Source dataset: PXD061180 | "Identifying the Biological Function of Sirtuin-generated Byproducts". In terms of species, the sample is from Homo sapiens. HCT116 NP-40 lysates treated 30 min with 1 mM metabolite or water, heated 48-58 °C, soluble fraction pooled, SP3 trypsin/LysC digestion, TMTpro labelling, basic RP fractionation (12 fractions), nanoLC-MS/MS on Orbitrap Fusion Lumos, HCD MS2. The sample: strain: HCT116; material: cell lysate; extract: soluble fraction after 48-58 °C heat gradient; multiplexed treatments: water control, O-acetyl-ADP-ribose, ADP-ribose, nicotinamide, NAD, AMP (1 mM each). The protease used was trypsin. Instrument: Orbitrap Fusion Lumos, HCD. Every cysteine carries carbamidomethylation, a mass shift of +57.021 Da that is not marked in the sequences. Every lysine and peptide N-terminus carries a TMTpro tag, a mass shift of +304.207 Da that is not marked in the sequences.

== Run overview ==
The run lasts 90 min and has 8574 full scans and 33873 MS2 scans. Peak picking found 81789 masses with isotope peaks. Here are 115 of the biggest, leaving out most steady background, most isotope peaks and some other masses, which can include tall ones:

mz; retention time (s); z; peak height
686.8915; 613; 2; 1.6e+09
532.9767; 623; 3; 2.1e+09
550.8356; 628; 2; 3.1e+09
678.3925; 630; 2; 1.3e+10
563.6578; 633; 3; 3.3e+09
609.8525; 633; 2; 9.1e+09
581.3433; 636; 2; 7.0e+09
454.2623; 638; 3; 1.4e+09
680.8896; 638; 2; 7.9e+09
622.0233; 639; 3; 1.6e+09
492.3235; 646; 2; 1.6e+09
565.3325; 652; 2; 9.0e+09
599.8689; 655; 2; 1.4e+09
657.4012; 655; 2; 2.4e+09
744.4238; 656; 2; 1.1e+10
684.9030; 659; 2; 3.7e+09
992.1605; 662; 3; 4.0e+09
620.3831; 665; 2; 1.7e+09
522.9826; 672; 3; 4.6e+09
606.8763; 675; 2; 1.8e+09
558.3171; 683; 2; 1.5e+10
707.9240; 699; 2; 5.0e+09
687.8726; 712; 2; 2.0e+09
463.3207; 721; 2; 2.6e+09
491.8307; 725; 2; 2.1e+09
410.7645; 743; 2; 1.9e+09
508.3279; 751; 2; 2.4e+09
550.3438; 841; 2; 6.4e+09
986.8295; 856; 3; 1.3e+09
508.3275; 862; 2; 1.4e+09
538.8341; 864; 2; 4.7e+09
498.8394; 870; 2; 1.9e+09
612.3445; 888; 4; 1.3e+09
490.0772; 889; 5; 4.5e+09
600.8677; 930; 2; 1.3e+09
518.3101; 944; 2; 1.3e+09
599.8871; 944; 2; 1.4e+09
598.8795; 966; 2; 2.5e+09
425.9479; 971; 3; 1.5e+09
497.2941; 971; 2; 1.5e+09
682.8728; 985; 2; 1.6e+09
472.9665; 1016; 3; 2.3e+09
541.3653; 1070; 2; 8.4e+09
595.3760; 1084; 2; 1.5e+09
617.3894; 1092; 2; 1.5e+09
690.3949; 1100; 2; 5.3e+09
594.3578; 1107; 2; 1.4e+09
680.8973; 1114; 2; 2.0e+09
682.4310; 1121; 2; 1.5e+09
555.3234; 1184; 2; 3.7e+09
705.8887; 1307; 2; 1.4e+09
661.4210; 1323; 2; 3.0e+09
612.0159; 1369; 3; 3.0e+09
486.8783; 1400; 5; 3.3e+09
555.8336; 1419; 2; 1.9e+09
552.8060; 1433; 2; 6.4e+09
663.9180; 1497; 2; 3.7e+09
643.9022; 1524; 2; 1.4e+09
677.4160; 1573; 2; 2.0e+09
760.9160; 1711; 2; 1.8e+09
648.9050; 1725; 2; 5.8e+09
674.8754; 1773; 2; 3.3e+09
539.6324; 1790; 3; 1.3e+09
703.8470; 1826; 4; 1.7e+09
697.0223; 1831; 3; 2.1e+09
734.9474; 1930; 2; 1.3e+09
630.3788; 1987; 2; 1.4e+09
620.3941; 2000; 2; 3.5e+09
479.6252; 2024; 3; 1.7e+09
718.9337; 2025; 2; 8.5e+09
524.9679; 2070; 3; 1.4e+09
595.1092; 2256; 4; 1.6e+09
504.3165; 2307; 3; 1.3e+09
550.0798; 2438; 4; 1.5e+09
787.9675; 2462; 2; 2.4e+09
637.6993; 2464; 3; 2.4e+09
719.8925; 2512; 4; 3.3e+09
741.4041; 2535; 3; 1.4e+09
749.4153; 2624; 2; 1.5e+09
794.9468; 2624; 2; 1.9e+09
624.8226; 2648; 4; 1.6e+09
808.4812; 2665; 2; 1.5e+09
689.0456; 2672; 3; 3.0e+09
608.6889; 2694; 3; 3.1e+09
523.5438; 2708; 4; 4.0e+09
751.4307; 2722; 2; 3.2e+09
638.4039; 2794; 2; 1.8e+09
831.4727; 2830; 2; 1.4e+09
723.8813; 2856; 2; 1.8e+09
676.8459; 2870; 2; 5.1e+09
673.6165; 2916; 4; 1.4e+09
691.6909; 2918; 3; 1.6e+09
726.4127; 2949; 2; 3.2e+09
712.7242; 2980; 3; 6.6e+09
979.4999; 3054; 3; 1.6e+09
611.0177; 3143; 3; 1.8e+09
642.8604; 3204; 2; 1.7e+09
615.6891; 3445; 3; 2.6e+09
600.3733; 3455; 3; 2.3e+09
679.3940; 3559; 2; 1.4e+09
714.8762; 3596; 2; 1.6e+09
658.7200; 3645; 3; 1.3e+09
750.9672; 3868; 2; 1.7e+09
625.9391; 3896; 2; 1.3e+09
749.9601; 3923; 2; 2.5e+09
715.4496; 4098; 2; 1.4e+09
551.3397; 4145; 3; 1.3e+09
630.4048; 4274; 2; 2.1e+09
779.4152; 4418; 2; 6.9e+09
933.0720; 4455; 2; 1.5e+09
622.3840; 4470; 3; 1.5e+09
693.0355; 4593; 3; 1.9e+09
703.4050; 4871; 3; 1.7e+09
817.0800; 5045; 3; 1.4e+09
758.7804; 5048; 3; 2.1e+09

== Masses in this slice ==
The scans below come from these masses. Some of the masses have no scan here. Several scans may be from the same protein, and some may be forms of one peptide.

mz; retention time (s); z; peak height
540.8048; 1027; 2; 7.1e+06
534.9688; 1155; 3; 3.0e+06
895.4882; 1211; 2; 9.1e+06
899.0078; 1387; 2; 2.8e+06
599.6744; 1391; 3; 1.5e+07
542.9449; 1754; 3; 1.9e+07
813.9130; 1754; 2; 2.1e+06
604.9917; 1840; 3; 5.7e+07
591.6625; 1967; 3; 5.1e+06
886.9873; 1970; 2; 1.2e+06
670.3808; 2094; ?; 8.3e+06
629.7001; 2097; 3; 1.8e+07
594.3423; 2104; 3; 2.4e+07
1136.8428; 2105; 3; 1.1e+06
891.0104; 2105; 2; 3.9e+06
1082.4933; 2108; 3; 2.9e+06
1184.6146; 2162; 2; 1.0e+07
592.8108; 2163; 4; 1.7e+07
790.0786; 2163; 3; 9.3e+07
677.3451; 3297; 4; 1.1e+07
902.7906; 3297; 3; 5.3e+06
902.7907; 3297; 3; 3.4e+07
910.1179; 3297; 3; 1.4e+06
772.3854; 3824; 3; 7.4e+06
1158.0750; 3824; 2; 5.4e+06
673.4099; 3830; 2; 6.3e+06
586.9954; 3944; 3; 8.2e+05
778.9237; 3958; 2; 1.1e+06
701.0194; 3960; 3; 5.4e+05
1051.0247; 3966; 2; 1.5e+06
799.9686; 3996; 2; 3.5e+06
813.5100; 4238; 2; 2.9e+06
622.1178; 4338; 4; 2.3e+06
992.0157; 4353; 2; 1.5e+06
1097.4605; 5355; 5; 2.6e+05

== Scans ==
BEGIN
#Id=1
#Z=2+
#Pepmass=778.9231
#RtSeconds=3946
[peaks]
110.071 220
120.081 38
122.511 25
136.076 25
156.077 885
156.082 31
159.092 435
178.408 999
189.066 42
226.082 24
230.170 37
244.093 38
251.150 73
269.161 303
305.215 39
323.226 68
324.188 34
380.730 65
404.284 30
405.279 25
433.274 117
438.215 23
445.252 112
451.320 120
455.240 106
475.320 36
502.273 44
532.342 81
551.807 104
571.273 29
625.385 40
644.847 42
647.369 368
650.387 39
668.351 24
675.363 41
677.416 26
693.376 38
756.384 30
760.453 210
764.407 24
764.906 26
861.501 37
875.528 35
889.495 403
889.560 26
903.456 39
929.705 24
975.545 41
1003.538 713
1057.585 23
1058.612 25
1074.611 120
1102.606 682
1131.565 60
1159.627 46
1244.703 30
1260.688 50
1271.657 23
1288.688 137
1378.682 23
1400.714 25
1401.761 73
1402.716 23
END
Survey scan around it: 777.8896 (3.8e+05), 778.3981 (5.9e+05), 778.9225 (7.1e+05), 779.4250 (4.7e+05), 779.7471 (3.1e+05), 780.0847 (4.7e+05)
Best hit: QVDLENVWLH
How sure: 99%
Other candidates: none
Fragment ions: 110.07 immonium H, 156.08 y1, 159.09 immonium W, 226.08 int(EN-H2O), 244.09 int(EN), 251.15 y2-H2O, 269.16 y2, 305.22 intact tag, 405.28 a1, 433.27 b1, 455.24 y3, 532.34 b2, 647.37 b3, 668.35 y5, 760.45 b4, 861.50 a5, 889.50 b5, 975.55 a6, 1003.54 b6, 1074.61 a7, 1102.61 b7, 1260.69 a8, 1271.66 b8-NH3, 1288.69 b8, 1401.76 b9

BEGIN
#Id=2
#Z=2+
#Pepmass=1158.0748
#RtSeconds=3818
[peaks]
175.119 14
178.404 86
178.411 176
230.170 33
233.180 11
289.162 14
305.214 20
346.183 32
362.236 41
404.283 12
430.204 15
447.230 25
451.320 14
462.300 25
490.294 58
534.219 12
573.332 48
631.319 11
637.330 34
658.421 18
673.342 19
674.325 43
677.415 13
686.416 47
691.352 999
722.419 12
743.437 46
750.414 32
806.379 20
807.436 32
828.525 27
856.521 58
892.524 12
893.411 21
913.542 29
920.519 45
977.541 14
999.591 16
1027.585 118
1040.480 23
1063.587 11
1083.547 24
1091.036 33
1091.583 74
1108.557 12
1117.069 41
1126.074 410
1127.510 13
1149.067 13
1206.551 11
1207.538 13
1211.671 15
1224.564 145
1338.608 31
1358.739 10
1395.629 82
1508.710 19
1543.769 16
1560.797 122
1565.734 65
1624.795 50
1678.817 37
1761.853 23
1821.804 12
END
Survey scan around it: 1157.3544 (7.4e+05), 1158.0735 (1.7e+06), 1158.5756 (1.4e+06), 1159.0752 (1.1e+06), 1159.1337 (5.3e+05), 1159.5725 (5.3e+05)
Best hit: GQM[+15.9949]LGLGNPSFSDPFTGGGR
How sure: 99%
Other candidates: none
Fragment ions: 175.12 y1, 289.16 y3, 305.21 intact tag, 346.18 y4, 362.24 b1, 430.20 y5-NH3, 447.23 y5, 462.30 a2, 490.29 b2, 534.22 int(PSFSD), 573.33 b3-CH4SO, 637.33 b3, 673.34 y7-H2O, 674.33 y7-NH3, 686.42 b4-CH4SO, 691.35 y7, 722.42 a4, 743.44 b5-CH4SO, 750.41 b4, 806.38 y8, 807.44 b5, 856.52 b6-CH4SO, 892.52 a6, 893.41 y9, 913.54 b7-CH4SO, 920.52 b6, 977.54 b7, 1027.59 b8-CH4SO, 1040.48 y10, 1063.59 a8, 1091.58 b8, 1126.07 precursor-CH4SO(2+), 1127.51 y11, 1149.07 precursor-H2O(2+), 1206.55 y12-H2O, 1207.54 y12-NH3, 1211.67 b10-CH4SO, 1224.56 y12, 1338.61 y13, 1358.74 b11-CH4SO, 1395.63 y14, 1508.71 y15, 1560.80 b13-CH4SO, 1565.73 y16, 1624.80 b13, 1678.82 y17, 1761.85 y18-CH4SO

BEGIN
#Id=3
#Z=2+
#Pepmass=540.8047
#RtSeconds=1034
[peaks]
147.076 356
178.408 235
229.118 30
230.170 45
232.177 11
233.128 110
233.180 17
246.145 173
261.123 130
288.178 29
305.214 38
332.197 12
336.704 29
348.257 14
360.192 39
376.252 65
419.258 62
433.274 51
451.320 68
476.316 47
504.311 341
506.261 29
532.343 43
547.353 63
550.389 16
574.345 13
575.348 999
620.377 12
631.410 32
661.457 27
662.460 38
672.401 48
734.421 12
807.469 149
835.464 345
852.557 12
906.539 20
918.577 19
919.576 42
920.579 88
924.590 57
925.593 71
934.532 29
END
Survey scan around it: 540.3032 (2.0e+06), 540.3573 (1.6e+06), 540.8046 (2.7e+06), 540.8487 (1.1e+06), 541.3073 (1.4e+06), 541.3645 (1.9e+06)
Best hit: AGAAPYVQ
How sure: 99%
Other candidates: none
Fragment ions: 147.08 y1, 229.12 y2-NH3, 233.13 int(PY-CO), 246.15 y2, 261.12 int(PY), 305.21 intact tag, 348.26 a1, 360.19 int(PYV), 376.25 b1, 433.27 b2, 476.32 a3, 504.31 b3, 506.26 y4, 547.35 a4, 575.35 b4, 672.40 b5, 807.47 a6, 835.46 b6, 906.54 a7, 934.53 b7

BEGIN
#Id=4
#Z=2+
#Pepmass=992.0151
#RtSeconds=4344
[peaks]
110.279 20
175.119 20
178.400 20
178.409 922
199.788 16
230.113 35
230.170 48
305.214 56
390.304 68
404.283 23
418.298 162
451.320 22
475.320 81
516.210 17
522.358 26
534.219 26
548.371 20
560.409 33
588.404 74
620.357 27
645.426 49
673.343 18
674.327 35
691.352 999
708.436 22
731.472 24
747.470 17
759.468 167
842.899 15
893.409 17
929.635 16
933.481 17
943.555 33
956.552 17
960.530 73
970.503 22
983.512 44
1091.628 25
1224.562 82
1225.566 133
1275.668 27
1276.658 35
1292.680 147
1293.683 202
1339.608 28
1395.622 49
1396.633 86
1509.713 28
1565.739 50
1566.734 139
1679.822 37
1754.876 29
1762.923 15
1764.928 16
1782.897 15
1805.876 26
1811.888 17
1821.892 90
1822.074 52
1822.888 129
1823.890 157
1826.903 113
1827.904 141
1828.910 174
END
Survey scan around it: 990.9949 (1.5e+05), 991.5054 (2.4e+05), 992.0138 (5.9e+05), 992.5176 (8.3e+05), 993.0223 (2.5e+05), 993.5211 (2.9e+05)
Relative to scan 2, the neutral mass is about 332.12 Da lighter. Shared peaks include that scan's y1, y7, y9, y12, y14 and y16. Shifted by that mass: that scan's b4 to 418.30 (b1 here), b5 to 475.32 (b2 here), b6 to 588.40 (b3 here), b7 to 645.43 (b4 here), b8 to 759.47 (b5 here).
Best hit: LGLGNPSFSDPFTGGGR
How sure: 99%
Other candidates: none
Fragment ions: 175.12 y1, 305.21 intact tag, 390.30 a1, 418.30 b1, 475.32 b2, 534.22 int(PSFSD), 560.41 a3, 588.40 b3, 645.43 b4, 673.34 y7-H2O, 674.33 y7-NH3, 691.35 y7, 731.47 a5, 759.47 b5, 893.41 y9, 943.56 b7, 1224.56 y12, 1292.68 b10, 1293.68 b10 M+1, 1395.62 y14, 1565.74 y16

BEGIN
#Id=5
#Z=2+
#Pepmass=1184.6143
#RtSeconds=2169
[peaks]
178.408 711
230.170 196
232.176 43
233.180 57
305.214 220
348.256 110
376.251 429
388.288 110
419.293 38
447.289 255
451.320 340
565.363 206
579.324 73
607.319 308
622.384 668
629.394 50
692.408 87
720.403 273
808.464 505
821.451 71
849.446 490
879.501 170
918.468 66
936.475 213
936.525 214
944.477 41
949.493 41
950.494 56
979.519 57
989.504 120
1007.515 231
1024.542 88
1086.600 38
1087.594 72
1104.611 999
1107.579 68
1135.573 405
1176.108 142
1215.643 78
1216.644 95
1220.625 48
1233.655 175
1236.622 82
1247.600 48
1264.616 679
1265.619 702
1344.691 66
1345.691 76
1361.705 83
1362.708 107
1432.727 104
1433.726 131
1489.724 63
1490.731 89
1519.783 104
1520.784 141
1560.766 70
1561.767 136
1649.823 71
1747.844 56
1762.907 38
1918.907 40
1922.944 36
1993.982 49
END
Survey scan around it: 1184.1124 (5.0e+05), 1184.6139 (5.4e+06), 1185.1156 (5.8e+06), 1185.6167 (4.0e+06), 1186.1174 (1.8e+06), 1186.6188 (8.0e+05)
Best hit: AACLESAQEPAGAWGNK
How sure: 99%
Other candidates: none
Fragment ions: 305.21 intact tag, 348.26 a1, 376.25 b1, 419.29 a2, 447.29 b2, 451.32 y1, 565.36 y2, 579.32 a3, 607.32 b3, 622.38 y3, 692.41 a4, 720.40 b4, 808.46 y4, 821.45 a5, 849.45 b5, 879.50 y5, 918.47 b6-H2O, 936.48 b6, 936.53 y6, 979.52 a7, 989.50 b7-H2O, 1007.52 b7, 1087.59 y8-NH3, 1104.61 y8, 1107.58 a8, 1135.57 b8, 1176.11 precursor-NH3(2+), 1215.64 y9-H2O, 1216.64 y9-H2O M+1, 1233.66 y9, 1236.62 a9, 1247.60 b9-NH3, 1264.62 b9, 1265.62 b9 M+1, 1344.69 y10-NH3, 1345.69 y10-NH3 M+1, 1361.71 y10, 1362.71 y10 M+1, 1489.72 b12, 1490.73 b12 M+1, 1519.78 y12, 1520.78 y12 M+1, 1560.77 b13

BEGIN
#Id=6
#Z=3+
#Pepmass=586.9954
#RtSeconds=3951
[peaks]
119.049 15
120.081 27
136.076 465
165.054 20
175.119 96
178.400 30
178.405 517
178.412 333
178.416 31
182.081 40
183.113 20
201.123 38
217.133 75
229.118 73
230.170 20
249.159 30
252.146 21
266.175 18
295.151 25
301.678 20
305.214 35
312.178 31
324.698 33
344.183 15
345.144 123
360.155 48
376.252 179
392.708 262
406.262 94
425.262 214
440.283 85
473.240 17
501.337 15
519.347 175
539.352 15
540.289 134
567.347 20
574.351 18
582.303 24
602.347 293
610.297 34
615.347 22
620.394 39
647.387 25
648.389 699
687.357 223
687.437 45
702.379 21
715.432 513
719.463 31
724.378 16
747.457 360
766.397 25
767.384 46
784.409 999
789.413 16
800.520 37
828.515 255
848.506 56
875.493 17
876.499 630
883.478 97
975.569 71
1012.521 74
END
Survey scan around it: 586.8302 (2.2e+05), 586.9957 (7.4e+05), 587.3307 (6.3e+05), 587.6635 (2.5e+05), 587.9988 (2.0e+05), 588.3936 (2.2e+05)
Best hit: TIEVEVPFDLHR
How sure: 99%
Other candidates: none
Fragment ions: 120.08 immonium F, 175.12 y1, 201.12 int(EV-CO), 229.12 int(EV), 295.15 y2-NH3, 305.21 intact tag, 312.18 y2, 344.18 y5(2+), 360.16 int(PFD), 392.71 y6(2+), 406.26 b1, 425.26 y3, 473.24 int(EVPF), 501.34 b2-H2O, 519.35 b2, 540.29 y4, 610.30 int(PFDLH), 620.39 a3, 648.39 b3, 687.36 y5, 719.46 a4, 747.46 b4, 766.40 y6-H2O, 767.38 y6-NH3, 784.41 y6, 848.51 a5, 876.50 b5, 883.48 y7, 975.57 b6, 1012.52 y8

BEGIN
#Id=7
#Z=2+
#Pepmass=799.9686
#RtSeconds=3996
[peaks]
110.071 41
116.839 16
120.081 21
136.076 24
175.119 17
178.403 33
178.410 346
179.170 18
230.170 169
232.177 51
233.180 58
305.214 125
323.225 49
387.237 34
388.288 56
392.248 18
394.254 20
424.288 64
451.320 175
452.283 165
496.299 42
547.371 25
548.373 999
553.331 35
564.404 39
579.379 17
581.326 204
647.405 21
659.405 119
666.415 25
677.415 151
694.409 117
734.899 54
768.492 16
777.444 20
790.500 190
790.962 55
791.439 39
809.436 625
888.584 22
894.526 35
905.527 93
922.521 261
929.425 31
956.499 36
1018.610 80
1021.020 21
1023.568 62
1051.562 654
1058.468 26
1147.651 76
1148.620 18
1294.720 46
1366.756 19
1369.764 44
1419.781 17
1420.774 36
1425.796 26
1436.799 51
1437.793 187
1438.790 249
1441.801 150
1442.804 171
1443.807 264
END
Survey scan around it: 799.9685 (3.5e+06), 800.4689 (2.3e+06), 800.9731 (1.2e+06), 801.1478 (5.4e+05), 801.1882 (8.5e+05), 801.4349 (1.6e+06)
Best hit: FELDIEPK
How sure: 99%
Other candidates: none
Fragment ions: 120.08 immonium F, 305.21 intact tag, 387.24 y4-NH3(2+), 424.29 a1, 451.32 y1, 452.28 b1, 548.37 y2, 553.33 a2, 581.33 b2, 659.41 y3-H2O, 666.42 a3, 677.42 y3, 694.41 b3, 790.50 y4, 790.96 precursor-H2O(2+), 809.44 b4, 894.53 a5, 905.53 y5, 922.52 b5, 1018.61 y6, 1023.57 a6, 1051.56 b6, 1147.65 y7, 1148.62 b7

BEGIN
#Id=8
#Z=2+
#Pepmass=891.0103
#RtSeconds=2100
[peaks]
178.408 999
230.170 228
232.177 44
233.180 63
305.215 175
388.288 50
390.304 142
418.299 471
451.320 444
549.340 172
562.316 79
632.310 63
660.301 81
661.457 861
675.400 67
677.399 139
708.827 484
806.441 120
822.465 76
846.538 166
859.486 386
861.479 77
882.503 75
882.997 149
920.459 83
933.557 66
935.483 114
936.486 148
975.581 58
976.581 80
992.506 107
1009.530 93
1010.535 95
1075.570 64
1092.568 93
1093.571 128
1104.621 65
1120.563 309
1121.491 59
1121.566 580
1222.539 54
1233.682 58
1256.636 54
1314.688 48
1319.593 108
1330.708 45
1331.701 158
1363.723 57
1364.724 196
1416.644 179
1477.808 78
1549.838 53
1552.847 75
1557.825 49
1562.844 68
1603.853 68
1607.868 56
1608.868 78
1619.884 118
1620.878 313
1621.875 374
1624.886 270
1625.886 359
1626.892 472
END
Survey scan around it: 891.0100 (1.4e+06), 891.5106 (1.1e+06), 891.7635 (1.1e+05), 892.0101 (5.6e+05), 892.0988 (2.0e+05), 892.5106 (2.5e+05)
Best hit: IMQEEGQPLK
How sure: 99%
Other candidates: none
Fragment ions: 305.22 intact tag, 390.30 a1, 418.30 b1, 451.32 y1, 549.34 b2, 661.46 y3, 677.40 b3, 806.44 b4, 846.54 y5, 882.50 precursor-NH3(2+), 935.48 b5, 975.58 y6, 992.51 b6, 1092.57 a7, 1104.62 y7, 1120.56 b7, 1330.71 b9, 1363.72 y9

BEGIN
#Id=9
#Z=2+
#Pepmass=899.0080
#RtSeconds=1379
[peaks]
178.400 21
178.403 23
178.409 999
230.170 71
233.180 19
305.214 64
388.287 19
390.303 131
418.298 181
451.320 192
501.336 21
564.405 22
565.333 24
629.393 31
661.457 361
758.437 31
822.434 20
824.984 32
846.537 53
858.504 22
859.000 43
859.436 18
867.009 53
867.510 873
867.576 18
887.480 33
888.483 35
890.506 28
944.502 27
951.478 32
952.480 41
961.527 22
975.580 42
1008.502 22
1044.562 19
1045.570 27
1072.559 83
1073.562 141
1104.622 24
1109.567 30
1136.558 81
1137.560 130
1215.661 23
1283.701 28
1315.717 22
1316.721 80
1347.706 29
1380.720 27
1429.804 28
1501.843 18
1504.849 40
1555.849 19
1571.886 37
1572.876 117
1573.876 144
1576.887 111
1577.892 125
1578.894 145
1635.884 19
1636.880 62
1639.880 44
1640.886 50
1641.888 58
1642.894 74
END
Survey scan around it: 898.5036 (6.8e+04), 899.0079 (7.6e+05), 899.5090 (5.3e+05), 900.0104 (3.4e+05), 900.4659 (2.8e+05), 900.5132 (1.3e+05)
Relative to scan 8, the neutral mass is about 16.00 Da heavier. Shared peaks include that scan's b1, y1, y3, y5, y6 and y7. Moved by the same mass: scan 8's b2 to 565.33, b4 to 822.43, b5 to 951.48, b6 to 1008.50, b7 to 1136.56.
Best hit: IM[+15.9949]QEEGQPLK
How sure: 99%
Other candidates: none
Fragment ions: 305.21 intact tag, 390.30 a1, 418.30 b1, 451.32 y1, 501.34 b2-CH4SO, 564.41 y2, 565.33 b2, 629.39 b3-CH4SO, 661.46 y3, 758.44 b4-CH4SO, 822.43 b4, 846.54 y5, 867.01 precursor-CH4SO(2+), 887.48 b5-CH4SO, 888.48 b5-CH4SO M+1, 944.50 b6-CH4SO, 951.48 b5, 975.58 y6, 1008.50 b6, 1072.56 b7-CH4SO, 1104.62 y7, 1136.56 b7, 1215.66 y8-NH3, 1315.72 y9-CH4SO

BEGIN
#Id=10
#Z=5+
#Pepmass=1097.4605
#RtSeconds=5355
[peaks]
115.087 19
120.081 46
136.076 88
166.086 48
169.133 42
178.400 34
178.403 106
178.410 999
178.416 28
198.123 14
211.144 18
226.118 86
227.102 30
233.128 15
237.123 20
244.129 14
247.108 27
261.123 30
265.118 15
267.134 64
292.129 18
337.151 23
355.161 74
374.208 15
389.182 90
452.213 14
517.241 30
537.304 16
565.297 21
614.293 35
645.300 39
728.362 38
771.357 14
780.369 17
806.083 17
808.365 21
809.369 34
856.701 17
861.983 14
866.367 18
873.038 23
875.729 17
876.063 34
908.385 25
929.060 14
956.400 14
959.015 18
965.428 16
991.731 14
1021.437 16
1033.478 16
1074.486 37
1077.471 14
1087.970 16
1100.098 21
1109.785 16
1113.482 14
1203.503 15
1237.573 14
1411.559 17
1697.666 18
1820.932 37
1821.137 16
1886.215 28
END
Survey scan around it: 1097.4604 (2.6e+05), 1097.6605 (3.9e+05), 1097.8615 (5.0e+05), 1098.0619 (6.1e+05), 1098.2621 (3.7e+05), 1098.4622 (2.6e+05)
Best hit: no reliable match

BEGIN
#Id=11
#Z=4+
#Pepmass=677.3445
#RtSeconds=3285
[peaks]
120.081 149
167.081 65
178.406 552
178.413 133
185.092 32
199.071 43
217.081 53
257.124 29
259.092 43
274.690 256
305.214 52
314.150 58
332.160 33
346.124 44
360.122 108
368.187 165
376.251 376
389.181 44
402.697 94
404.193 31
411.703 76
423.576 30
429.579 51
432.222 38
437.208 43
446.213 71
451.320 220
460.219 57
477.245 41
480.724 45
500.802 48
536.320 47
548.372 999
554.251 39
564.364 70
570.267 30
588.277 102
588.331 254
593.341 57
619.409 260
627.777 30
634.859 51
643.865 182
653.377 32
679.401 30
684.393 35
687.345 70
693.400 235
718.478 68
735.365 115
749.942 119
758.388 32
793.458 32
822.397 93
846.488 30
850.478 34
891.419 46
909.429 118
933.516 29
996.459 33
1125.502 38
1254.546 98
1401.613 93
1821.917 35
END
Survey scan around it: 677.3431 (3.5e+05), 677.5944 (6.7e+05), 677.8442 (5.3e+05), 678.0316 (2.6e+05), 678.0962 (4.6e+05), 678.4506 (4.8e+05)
Best hit: APDM[+15.9949]SSSEEFPSFGAQVAPK
How sure: 99%
Other candidates: none
Fragment ions: 120.08 immonium F, 167.08 int(PS-H2O), 185.09 int(PS), 199.07 int(SE-H2O), 217.08 int(SE), 257.12 int(GAQ), 259.09 int(EE), 274.69 y2(2+), 305.21 intact tag, 314.15 int(FPS-H2O), 332.16 int(FPS), 346.12 int(SEE), 360.12 int(PDM[+15.9949]), 376.25 b1, 389.18 int(PSFG), 404.19 int(FGAQ), 451.32 y1, 460.22 int(PSFGA), 548.37 y2, 588.28 int(PSFGAQ), 588.33 b3, 619.41 y3, 653.38 y10(2+), 718.48 y4, 735.37 b4, 822.40 b5, 891.42 b6-H2O, 909.43 b6, 996.46 b7, 1125.50 b8, 1254.55 b9, 1401.61 b10

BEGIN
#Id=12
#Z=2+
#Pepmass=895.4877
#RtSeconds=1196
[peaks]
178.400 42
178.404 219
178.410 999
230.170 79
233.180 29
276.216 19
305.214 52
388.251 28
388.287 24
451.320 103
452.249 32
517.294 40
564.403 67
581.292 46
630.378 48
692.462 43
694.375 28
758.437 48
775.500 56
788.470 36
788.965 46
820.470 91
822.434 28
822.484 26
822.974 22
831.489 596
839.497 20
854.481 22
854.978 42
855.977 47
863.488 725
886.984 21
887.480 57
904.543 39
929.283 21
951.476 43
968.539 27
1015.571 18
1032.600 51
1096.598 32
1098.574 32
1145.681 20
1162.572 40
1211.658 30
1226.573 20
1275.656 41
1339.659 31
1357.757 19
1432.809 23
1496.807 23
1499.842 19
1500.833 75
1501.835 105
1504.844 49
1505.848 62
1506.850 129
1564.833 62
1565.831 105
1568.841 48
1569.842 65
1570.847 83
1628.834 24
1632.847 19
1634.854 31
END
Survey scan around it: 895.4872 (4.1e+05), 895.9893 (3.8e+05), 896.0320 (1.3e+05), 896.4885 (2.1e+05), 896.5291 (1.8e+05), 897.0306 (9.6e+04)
Best hit: M[+15.9949]ELQEM[+15.9949]QLK
How sure: 45%
Other candidates: M[+15.9949]EIQEM[+15.9949]QLK (confidence 45%)
These differ only by I and L, which have the same mass.
Fragment ions (top candidate): 305.21 intact tag, 451.32 y1, 452.25 b1, 517.29 b2-CH4SO, 564.40 y2, 581.29 b2, 630.38 b3-CH4SO, 692.46 y3, 694.38 b3, 758.44 b4-CH4SO, 775.50 y4-CH4SO, 822.43 b4, 839.50 y4, 863.49 precursor-CH4SO(2+), 887.48 b5-CH4SO, 904.54 y5-CH4SO, 951.48 b5, 968.54 y5, 1032.60 y6-CH4SO, 1096.60 y6, 1145.68 y7-CH4SO, 1162.57 b7-CH4SO, 1226.57 b7, 1275.66 b8-CH4SO, 1339.66 b8

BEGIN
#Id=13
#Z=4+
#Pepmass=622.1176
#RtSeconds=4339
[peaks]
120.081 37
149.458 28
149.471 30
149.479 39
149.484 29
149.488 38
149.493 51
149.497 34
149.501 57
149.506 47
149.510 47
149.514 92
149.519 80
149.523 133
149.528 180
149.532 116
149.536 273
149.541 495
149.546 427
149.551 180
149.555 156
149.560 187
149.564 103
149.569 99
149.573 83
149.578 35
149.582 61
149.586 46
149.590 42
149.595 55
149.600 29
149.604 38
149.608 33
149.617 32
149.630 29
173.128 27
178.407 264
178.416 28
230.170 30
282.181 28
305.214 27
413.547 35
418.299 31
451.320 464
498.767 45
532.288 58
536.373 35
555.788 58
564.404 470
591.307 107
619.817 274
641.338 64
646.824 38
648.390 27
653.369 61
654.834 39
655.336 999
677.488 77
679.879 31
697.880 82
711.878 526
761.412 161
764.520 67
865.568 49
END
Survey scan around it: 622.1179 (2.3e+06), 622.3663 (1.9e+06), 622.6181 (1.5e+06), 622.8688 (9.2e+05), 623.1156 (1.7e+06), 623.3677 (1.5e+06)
Best hit: PHNPM[+15.9949]VNAGAIVVTSLIK
How sure: 98%
Other candidates: none
Fragment ions: 305.21 intact tag, 451.32 y1, 498.77 b6(2+), 555.79 b7(2+), 564.40 y2, 591.31 b8(2+), 619.82 b9(2+), 646.82 b10-NH3(2+), 653.37 b3, 655.34 b10(2+), 677.49 y3, 711.88 b11(2+), 761.41 b12(2+), 764.52 y4, 865.57 y5

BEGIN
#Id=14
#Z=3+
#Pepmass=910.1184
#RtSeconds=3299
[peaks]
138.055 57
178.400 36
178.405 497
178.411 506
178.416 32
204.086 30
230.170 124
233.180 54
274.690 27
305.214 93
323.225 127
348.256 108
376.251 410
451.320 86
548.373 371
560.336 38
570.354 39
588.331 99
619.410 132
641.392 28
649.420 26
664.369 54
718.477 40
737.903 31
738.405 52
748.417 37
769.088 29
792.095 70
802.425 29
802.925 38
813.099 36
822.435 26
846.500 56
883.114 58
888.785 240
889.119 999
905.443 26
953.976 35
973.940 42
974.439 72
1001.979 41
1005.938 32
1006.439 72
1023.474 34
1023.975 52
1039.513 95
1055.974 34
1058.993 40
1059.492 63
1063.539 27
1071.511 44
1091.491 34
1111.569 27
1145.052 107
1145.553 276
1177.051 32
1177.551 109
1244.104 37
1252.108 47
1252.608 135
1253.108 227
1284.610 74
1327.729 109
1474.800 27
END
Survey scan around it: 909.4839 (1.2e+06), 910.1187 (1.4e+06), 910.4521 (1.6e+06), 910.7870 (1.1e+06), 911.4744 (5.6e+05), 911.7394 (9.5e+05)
Best hit: unassigned

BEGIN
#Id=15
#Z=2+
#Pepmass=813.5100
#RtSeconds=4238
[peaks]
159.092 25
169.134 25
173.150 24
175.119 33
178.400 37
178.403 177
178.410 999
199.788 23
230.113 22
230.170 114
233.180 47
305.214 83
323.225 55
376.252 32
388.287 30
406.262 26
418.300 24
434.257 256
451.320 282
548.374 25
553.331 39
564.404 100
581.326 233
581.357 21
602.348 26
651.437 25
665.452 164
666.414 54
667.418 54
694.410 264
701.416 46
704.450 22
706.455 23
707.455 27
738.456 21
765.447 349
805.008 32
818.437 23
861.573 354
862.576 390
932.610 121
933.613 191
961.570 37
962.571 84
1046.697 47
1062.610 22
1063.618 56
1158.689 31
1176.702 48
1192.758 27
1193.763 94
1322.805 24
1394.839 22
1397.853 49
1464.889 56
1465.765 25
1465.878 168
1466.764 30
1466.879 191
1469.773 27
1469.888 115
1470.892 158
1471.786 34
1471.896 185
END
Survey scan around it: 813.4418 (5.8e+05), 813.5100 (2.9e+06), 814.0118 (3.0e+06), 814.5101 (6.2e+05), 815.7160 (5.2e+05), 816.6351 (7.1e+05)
Best hit: EFIAPVTLK
How sure: 99%
Other candidates: none
Fragment ions: 305.21 intact tag, 406.26 a1, 434.26 b1, 451.32 y1, 553.33 a2, 564.40 y2, 581.33 b2, 665.45 y3, 666.41 a3, 694.41 b3, 765.45 b4, 861.57 y5, 862.58 y5 M+1, 932.61 y6, 961.57 b6, 1062.61 b7, 1192.76 y8

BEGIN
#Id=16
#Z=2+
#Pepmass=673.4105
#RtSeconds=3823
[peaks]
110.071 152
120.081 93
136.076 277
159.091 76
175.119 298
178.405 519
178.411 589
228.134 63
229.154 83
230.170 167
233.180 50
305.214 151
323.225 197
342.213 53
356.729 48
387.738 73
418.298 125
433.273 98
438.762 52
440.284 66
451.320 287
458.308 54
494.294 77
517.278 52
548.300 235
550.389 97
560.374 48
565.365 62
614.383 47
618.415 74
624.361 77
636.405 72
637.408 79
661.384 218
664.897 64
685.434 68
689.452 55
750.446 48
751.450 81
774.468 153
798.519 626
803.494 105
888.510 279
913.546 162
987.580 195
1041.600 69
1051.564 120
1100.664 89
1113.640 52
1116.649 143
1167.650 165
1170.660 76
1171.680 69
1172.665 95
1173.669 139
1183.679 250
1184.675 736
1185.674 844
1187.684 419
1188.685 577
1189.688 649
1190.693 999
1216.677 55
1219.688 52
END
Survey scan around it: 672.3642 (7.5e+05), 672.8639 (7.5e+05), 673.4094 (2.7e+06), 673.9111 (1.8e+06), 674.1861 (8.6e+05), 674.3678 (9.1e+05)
Best hit: QDLLNVLAR
How sure: 99%
Other candidates: none
Fragment ions: 175.12 y1, 305.21 intact tag, 342.21 y3-NH3, 433.27 b1, 440.28 int(LLNV), 458.31 y4, 548.30 b2, 661.38 b3, 664.90 precursor-NH3(2+), 685.43 y6, 774.47 b4, 798.52 y7, 888.51 b5, 913.55 y8, 987.58 b6, 1100.66 b7

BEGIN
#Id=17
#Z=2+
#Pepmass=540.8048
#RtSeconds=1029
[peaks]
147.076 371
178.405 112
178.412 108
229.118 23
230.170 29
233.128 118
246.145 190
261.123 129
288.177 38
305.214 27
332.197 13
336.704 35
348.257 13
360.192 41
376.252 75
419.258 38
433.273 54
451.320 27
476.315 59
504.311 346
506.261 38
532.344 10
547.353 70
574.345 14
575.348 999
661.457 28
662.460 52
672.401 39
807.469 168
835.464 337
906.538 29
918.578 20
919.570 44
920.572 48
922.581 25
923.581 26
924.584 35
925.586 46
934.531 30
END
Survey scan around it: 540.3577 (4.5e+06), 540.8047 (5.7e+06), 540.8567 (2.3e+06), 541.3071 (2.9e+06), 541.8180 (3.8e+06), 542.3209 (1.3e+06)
Same precursor as scan 3 and at about the same time. The peaks in common include that scan's b3, b4, b5, b6, b7, y1, y2 and y4.
Best hit: AGAAPYVQ
How sure: 99%
Other candidates: none
Fragment ions: 147.08 y1, 229.12 y2-NH3, 233.13 int(PY-CO), 246.15 y2, 261.12 int(PY), 305.21 intact tag, 348.26 a1, 360.19 int(PYV), 376.25 b1, 433.27 b2, 476.32 a3, 504.31 b3, 506.26 y4, 547.35 a4, 575.35 b4, 672.40 b5, 807.47 a6, 835.46 b6, 906.54 a7, 934.53 b7

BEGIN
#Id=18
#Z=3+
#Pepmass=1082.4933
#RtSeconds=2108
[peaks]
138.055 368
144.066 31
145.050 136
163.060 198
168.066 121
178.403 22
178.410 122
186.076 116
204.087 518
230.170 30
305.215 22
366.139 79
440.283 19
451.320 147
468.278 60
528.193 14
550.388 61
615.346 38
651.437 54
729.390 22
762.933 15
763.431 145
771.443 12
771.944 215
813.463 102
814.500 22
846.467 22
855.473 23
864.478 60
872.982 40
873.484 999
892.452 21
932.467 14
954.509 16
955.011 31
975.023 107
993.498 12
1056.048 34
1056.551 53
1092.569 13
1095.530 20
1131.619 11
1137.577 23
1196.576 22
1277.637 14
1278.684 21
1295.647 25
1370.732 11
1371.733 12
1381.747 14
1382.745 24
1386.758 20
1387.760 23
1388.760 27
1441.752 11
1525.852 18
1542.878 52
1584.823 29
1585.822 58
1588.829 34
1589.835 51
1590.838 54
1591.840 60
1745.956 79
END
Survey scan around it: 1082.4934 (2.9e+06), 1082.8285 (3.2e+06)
Best hit: YFN[+1702.5813]YTVK
How sure: 90%
Other candidates: none
Fragment ions: 138.06 oxonium HexNAc fragment, 144.07 oxonium HexNAc fragment, 168.07 oxonium HexNAc-2H2O, 186.08 oxonium HexNAc-H2O, 204.09 oxonium HexNAc, 305.22 intact tag, 366.14 oxonium HexHexNAc, 440.28 a1, 451.32 y1, 468.28 b1, 528.19 oxonium Hex2HexNAc, 550.39 y2, 615.35 b2, 651.44 y3, 729.39 b3, 771.94 Y0(2+), 814.50 y4, 873.48 Y1(2+), 892.45 b4, 975.02 Y2(2+), 993.50 b5, 1056.05 Y3(2+), 1056.55 Y3(2+) M+1, 1092.57 b6, 1542.88 Y0, 1745.96 Y1

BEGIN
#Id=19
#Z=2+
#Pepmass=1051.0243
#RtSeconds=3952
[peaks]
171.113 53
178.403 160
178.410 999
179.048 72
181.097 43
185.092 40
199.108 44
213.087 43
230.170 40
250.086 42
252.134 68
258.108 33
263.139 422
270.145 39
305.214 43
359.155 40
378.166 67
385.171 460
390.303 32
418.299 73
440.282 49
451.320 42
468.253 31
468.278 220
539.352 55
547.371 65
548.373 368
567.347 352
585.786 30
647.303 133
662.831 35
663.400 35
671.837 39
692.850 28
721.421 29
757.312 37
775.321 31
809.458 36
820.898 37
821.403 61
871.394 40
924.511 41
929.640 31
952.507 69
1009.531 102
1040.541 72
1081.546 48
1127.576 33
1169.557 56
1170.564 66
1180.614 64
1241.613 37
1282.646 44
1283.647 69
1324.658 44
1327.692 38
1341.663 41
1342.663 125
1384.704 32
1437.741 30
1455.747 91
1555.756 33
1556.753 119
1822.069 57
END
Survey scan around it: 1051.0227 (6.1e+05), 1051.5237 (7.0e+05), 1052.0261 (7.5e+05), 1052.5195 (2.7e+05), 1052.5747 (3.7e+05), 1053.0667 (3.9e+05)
Best hit: YVPGSSGSSNTLPTADPF
How sure: 90%
Other candidates: none
Fragment ions: 252.13 int(PTA-H2O), 263.14 y2, 270.15 int(PTA), 305.21 intact tag, 378.17 y3, 385.17 int(PTAD), 440.28 a1, 468.28 b1, 539.35 a2, 567.35 b2, 647.30 y6, 721.42 b4, 924.51 a7, 952.51 b7, 1341.66 b11

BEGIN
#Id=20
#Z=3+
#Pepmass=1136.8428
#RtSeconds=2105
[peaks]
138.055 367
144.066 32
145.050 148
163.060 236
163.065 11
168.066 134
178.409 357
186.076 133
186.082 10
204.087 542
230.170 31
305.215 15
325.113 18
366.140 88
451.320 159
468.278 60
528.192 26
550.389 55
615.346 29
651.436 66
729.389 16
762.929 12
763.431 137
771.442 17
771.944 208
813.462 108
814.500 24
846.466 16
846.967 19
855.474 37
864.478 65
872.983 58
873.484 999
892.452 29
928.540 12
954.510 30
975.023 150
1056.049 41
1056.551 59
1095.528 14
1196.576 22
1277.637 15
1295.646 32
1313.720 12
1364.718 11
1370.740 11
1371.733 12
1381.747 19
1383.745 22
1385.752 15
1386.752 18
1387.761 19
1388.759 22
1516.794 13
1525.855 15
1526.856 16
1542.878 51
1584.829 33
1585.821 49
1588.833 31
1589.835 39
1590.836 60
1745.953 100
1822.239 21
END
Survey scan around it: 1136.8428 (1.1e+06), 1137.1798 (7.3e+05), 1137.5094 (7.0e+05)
Best hit: YFN[+1864.6342]YTVK selected as M+1
How sure: 90%
Other candidates: none
Fragment ions: 138.06 oxonium HexNAc fragment, 144.07 oxonium HexNAc fragment, 168.07 oxonium HexNAc-2H2O, 186.08 oxonium HexNAc-H2O, 204.09 oxonium HexNAc, 305.22 intact tag, 366.14 oxonium HexHexNAc, 451.32 y1, 468.28 b1, 528.19 oxonium Hex2HexNAc, 550.39 y2, 615.35 b2, 651.44 y3, 729.39 b3, 771.94 Y0(2+), 814.50 y4, 873.48 Y1(2+), 892.45 b4, 928.54 y5, 975.02 Y2(2+), 1056.05 Y3(2+), 1056.55 Y3(2+) M+1, 1542.88 Y0, 1745.95 Y1

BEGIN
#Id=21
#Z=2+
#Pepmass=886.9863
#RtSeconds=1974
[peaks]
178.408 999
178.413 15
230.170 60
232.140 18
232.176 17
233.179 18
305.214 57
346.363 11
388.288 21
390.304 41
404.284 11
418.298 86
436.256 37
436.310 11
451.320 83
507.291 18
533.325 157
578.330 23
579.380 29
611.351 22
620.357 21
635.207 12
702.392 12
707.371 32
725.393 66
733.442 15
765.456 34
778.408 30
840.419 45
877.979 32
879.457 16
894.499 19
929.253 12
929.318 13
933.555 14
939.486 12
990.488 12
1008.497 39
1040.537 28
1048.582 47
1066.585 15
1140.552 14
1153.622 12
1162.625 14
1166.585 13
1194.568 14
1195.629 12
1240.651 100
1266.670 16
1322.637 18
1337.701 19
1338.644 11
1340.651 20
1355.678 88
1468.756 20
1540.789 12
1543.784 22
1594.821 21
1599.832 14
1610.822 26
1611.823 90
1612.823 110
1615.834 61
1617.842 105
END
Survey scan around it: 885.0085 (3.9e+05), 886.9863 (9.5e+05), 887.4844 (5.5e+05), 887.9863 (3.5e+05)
Best hit: IN[+0.9840]SITVDNCK
How sure: 99%
Other candidates: none
Fragment ions: 305.21 intact tag, 390.30 a1, 418.30 b1, 451.32 y1, 533.33 b2, 611.35 y2, 620.36 b3, 725.39 y3, 733.44 b4, 840.42 y4, 877.98 precursor-H2O(2+), 933.56 b6, 939.49 y5, 1040.54 y6, 1048.58 b7, 1153.62 y7, 1162.63 b8, 1240.65 y8, 1338.64 y9-NH3, 1355.68 y9

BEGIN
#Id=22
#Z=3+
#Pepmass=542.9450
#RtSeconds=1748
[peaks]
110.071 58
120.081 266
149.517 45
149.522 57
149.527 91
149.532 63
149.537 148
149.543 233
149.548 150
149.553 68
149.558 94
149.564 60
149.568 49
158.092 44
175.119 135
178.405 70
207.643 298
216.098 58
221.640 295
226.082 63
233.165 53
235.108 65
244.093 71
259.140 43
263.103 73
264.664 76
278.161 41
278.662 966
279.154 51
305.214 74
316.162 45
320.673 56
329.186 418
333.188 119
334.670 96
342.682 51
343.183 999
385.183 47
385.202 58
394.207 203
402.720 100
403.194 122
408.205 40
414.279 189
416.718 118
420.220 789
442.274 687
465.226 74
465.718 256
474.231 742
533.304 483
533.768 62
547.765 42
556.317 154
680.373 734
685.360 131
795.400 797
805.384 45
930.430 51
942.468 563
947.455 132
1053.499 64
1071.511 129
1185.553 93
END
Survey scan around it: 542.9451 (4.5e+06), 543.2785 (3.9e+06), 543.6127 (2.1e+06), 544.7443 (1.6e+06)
Best hit: HNEFDFISGTR
How sure: 99%
Other candidates: none
Fragment ions: 110.07 immonium H, 120.08 immonium F, 158.09 y1-NH3, 175.12 y1, 216.10 int(NE-CO), 221.64 b1(2+), 226.08 int(NE-H2O), 235.11 int(FD-CO), 244.09 int(NE), 259.14 y2-NH3, 263.10 int(FD), 278.66 b2(2+), 305.21 intact tag, 316.16 y3-NH3, 333.19 y3, 334.67 b3-NH3(2+), 343.18 b3(2+), 403.19 y4-NH3, 408.21 b4-NH3(2+), 414.28 a1, 416.72 b4(2+), 420.22 y4, 442.27 b1, 465.23 b5-H2O(2+), 465.72 b5-NH3(2+), 474.23 b5(2+), 533.30 y5, 547.77 b6(2+), 556.32 b2, 680.37 y6, 685.36 b3, 795.40 y7, 930.43 b5-NH3, 942.47 y8, 947.46 b5, 1053.50 y9-H2O, 1071.51 y9, 1185.55 y10

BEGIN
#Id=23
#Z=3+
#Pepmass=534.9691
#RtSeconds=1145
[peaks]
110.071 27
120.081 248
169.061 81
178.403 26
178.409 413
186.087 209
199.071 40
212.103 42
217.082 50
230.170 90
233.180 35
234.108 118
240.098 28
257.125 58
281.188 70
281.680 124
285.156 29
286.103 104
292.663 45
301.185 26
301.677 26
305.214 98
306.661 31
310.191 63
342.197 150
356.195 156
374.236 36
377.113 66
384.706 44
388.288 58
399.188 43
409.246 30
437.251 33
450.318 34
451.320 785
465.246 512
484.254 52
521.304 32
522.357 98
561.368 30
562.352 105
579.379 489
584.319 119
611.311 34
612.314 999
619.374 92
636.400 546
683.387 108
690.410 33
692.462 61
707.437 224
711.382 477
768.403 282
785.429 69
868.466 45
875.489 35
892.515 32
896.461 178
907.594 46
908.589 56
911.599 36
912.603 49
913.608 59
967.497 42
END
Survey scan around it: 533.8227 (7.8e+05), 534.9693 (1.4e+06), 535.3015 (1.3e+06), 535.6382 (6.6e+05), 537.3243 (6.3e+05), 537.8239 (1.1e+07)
Best hit: CFVGQAGQK
How sure: 99%
Other candidates: none
Fragment ions: 120.08 immonium F, 186.09 int(GQ), 257.13 int(GQA), 281.68 y2-NH3(2+), 285.16 int(VGQ), 305.21 intact tag, 310.19 y3-NH3(2+), 356.20 int(VGQA), 437.25 a1, 451.32 y1, 465.25 b1, 561.37 y2-H2O, 562.35 y2-NH3, 579.38 y2, 584.32 a2, 612.31 b2, 619.37 y3-NH3, 636.40 y3, 683.39 a3, 690.41 y4-NH3, 707.44 y4, 711.38 b3, 768.40 b4, 868.47 a5, 875.49 y6-NH3, 892.52 y6, 896.46 b5, 967.50 b6

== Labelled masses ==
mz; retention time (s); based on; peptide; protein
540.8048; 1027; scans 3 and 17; AGAAPYVQ; CAP1
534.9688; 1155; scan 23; CFVGQAGQK; PLAA
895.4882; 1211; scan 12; M[+15.9949]ELQEM[+15.9949]QLK (I or L uncertain); TPM4 (or a close relative)
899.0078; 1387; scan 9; IM[+15.9949]QEEGQPLK; CCDC47
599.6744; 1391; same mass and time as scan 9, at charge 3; IM[+15.9949]QEEGQPLK; CCDC47
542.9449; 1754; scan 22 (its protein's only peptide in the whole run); HNEFDFISGTR; PAPSS2 (rests on one peptide)
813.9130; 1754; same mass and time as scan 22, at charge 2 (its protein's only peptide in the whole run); HNEFDFISGTR; PAPSS2 (rests on one peptide)
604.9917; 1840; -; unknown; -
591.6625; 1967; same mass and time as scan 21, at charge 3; IN[+0.9840]SITVDNCK; CAP1
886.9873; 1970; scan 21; IN[+0.9840]SITVDNCK; CAP1
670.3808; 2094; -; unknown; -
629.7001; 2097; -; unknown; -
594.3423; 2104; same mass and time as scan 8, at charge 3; IMQEEGQPLK; CCDC47
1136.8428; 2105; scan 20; YFN[+1864.6342]YTVK selected as M+1; PLOD2
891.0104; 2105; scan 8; IMQEEGQPLK; CCDC47
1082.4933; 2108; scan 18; YFN[+1702.5813]YTVK; PLOD2
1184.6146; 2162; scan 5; AACLESAQEPAGAWGNK; HDLBP
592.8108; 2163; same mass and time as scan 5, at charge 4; AACLESAQEPAGAWGNK; HDLBP
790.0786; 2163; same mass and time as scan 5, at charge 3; AACLESAQEPAGAWGNK; HDLBP
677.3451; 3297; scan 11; APDM[+15.9949]SSSEEFPSFGAQVAPK; HDLBP
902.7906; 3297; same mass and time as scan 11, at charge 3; APDM[+15.9949]SSSEEFPSFGAQVAPK; HDLBP
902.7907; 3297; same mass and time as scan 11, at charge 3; APDM[+15.9949]SSSEEFPSFGAQVAPK; HDLBP
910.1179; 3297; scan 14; unknown; -
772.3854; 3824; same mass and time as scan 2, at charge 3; GQM[+15.9949]LGLGNPSFSDPFTGGGR; PLAA
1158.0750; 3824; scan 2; GQM[+15.9949]LGLGNPSFSDPFTGGGR; PLAA
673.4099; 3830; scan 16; QDLLNVLAR; CCDC47
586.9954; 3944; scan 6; TIEVEVPFDLHR; HDLBP
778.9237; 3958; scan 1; QVDLENVWLH; PLOD2
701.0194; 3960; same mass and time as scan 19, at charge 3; YVPGSSGSSNTLPTADPF; PLAA
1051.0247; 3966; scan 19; YVPGSSGSSNTLPTADPF; PLAA
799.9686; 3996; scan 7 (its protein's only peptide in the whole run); FELDIEPK; TMEM259 (rests on one peptide)
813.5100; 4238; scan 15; EFIAPVTLK; PLOD2
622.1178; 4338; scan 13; PHNPM[+15.9949]VNAGAIVVTSLIK; GLS
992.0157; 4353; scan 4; LGLGNPSFSDPFTGGGR; PLAA
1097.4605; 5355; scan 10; unknown; -

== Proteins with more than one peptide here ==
- Scans 1, 15, 18 and 20: 3 peptides of Procollagen-lysine,2-oxoglutarate 5-dioxygenase 2 (PLOD2, O00469). These scans cover residues 61-67, 615-624 and 628-636 of its 737 residues.
- Scans 2, 4, 19 and 23: 4 peptides of Phospholipase A-2-activating protein (PLAA, Q9Y263). These scans cover residues 457-494 and 666-674 of its 795 residues.
- Scans 3, 17 and 21: 2 peptides of Adenylyl cyclase-associated protein 1 (CAP1, Q01518). These scans cover residues 38-45 and 367-376 of its 475 residues.
- Scans 5, 6 and 11: 3 peptides of Vigilin (HDLBP, Q00341). These scans cover residues 51-67, 974-985 and 1241-1260 of its 1268 residues.
- Scans 8, 9 and 16: 2 peptides of PAT complex subunit CCDC47 (CCDC47, Q96A33). These scans cover residues 228-236 and 342-351 of its 483 residues.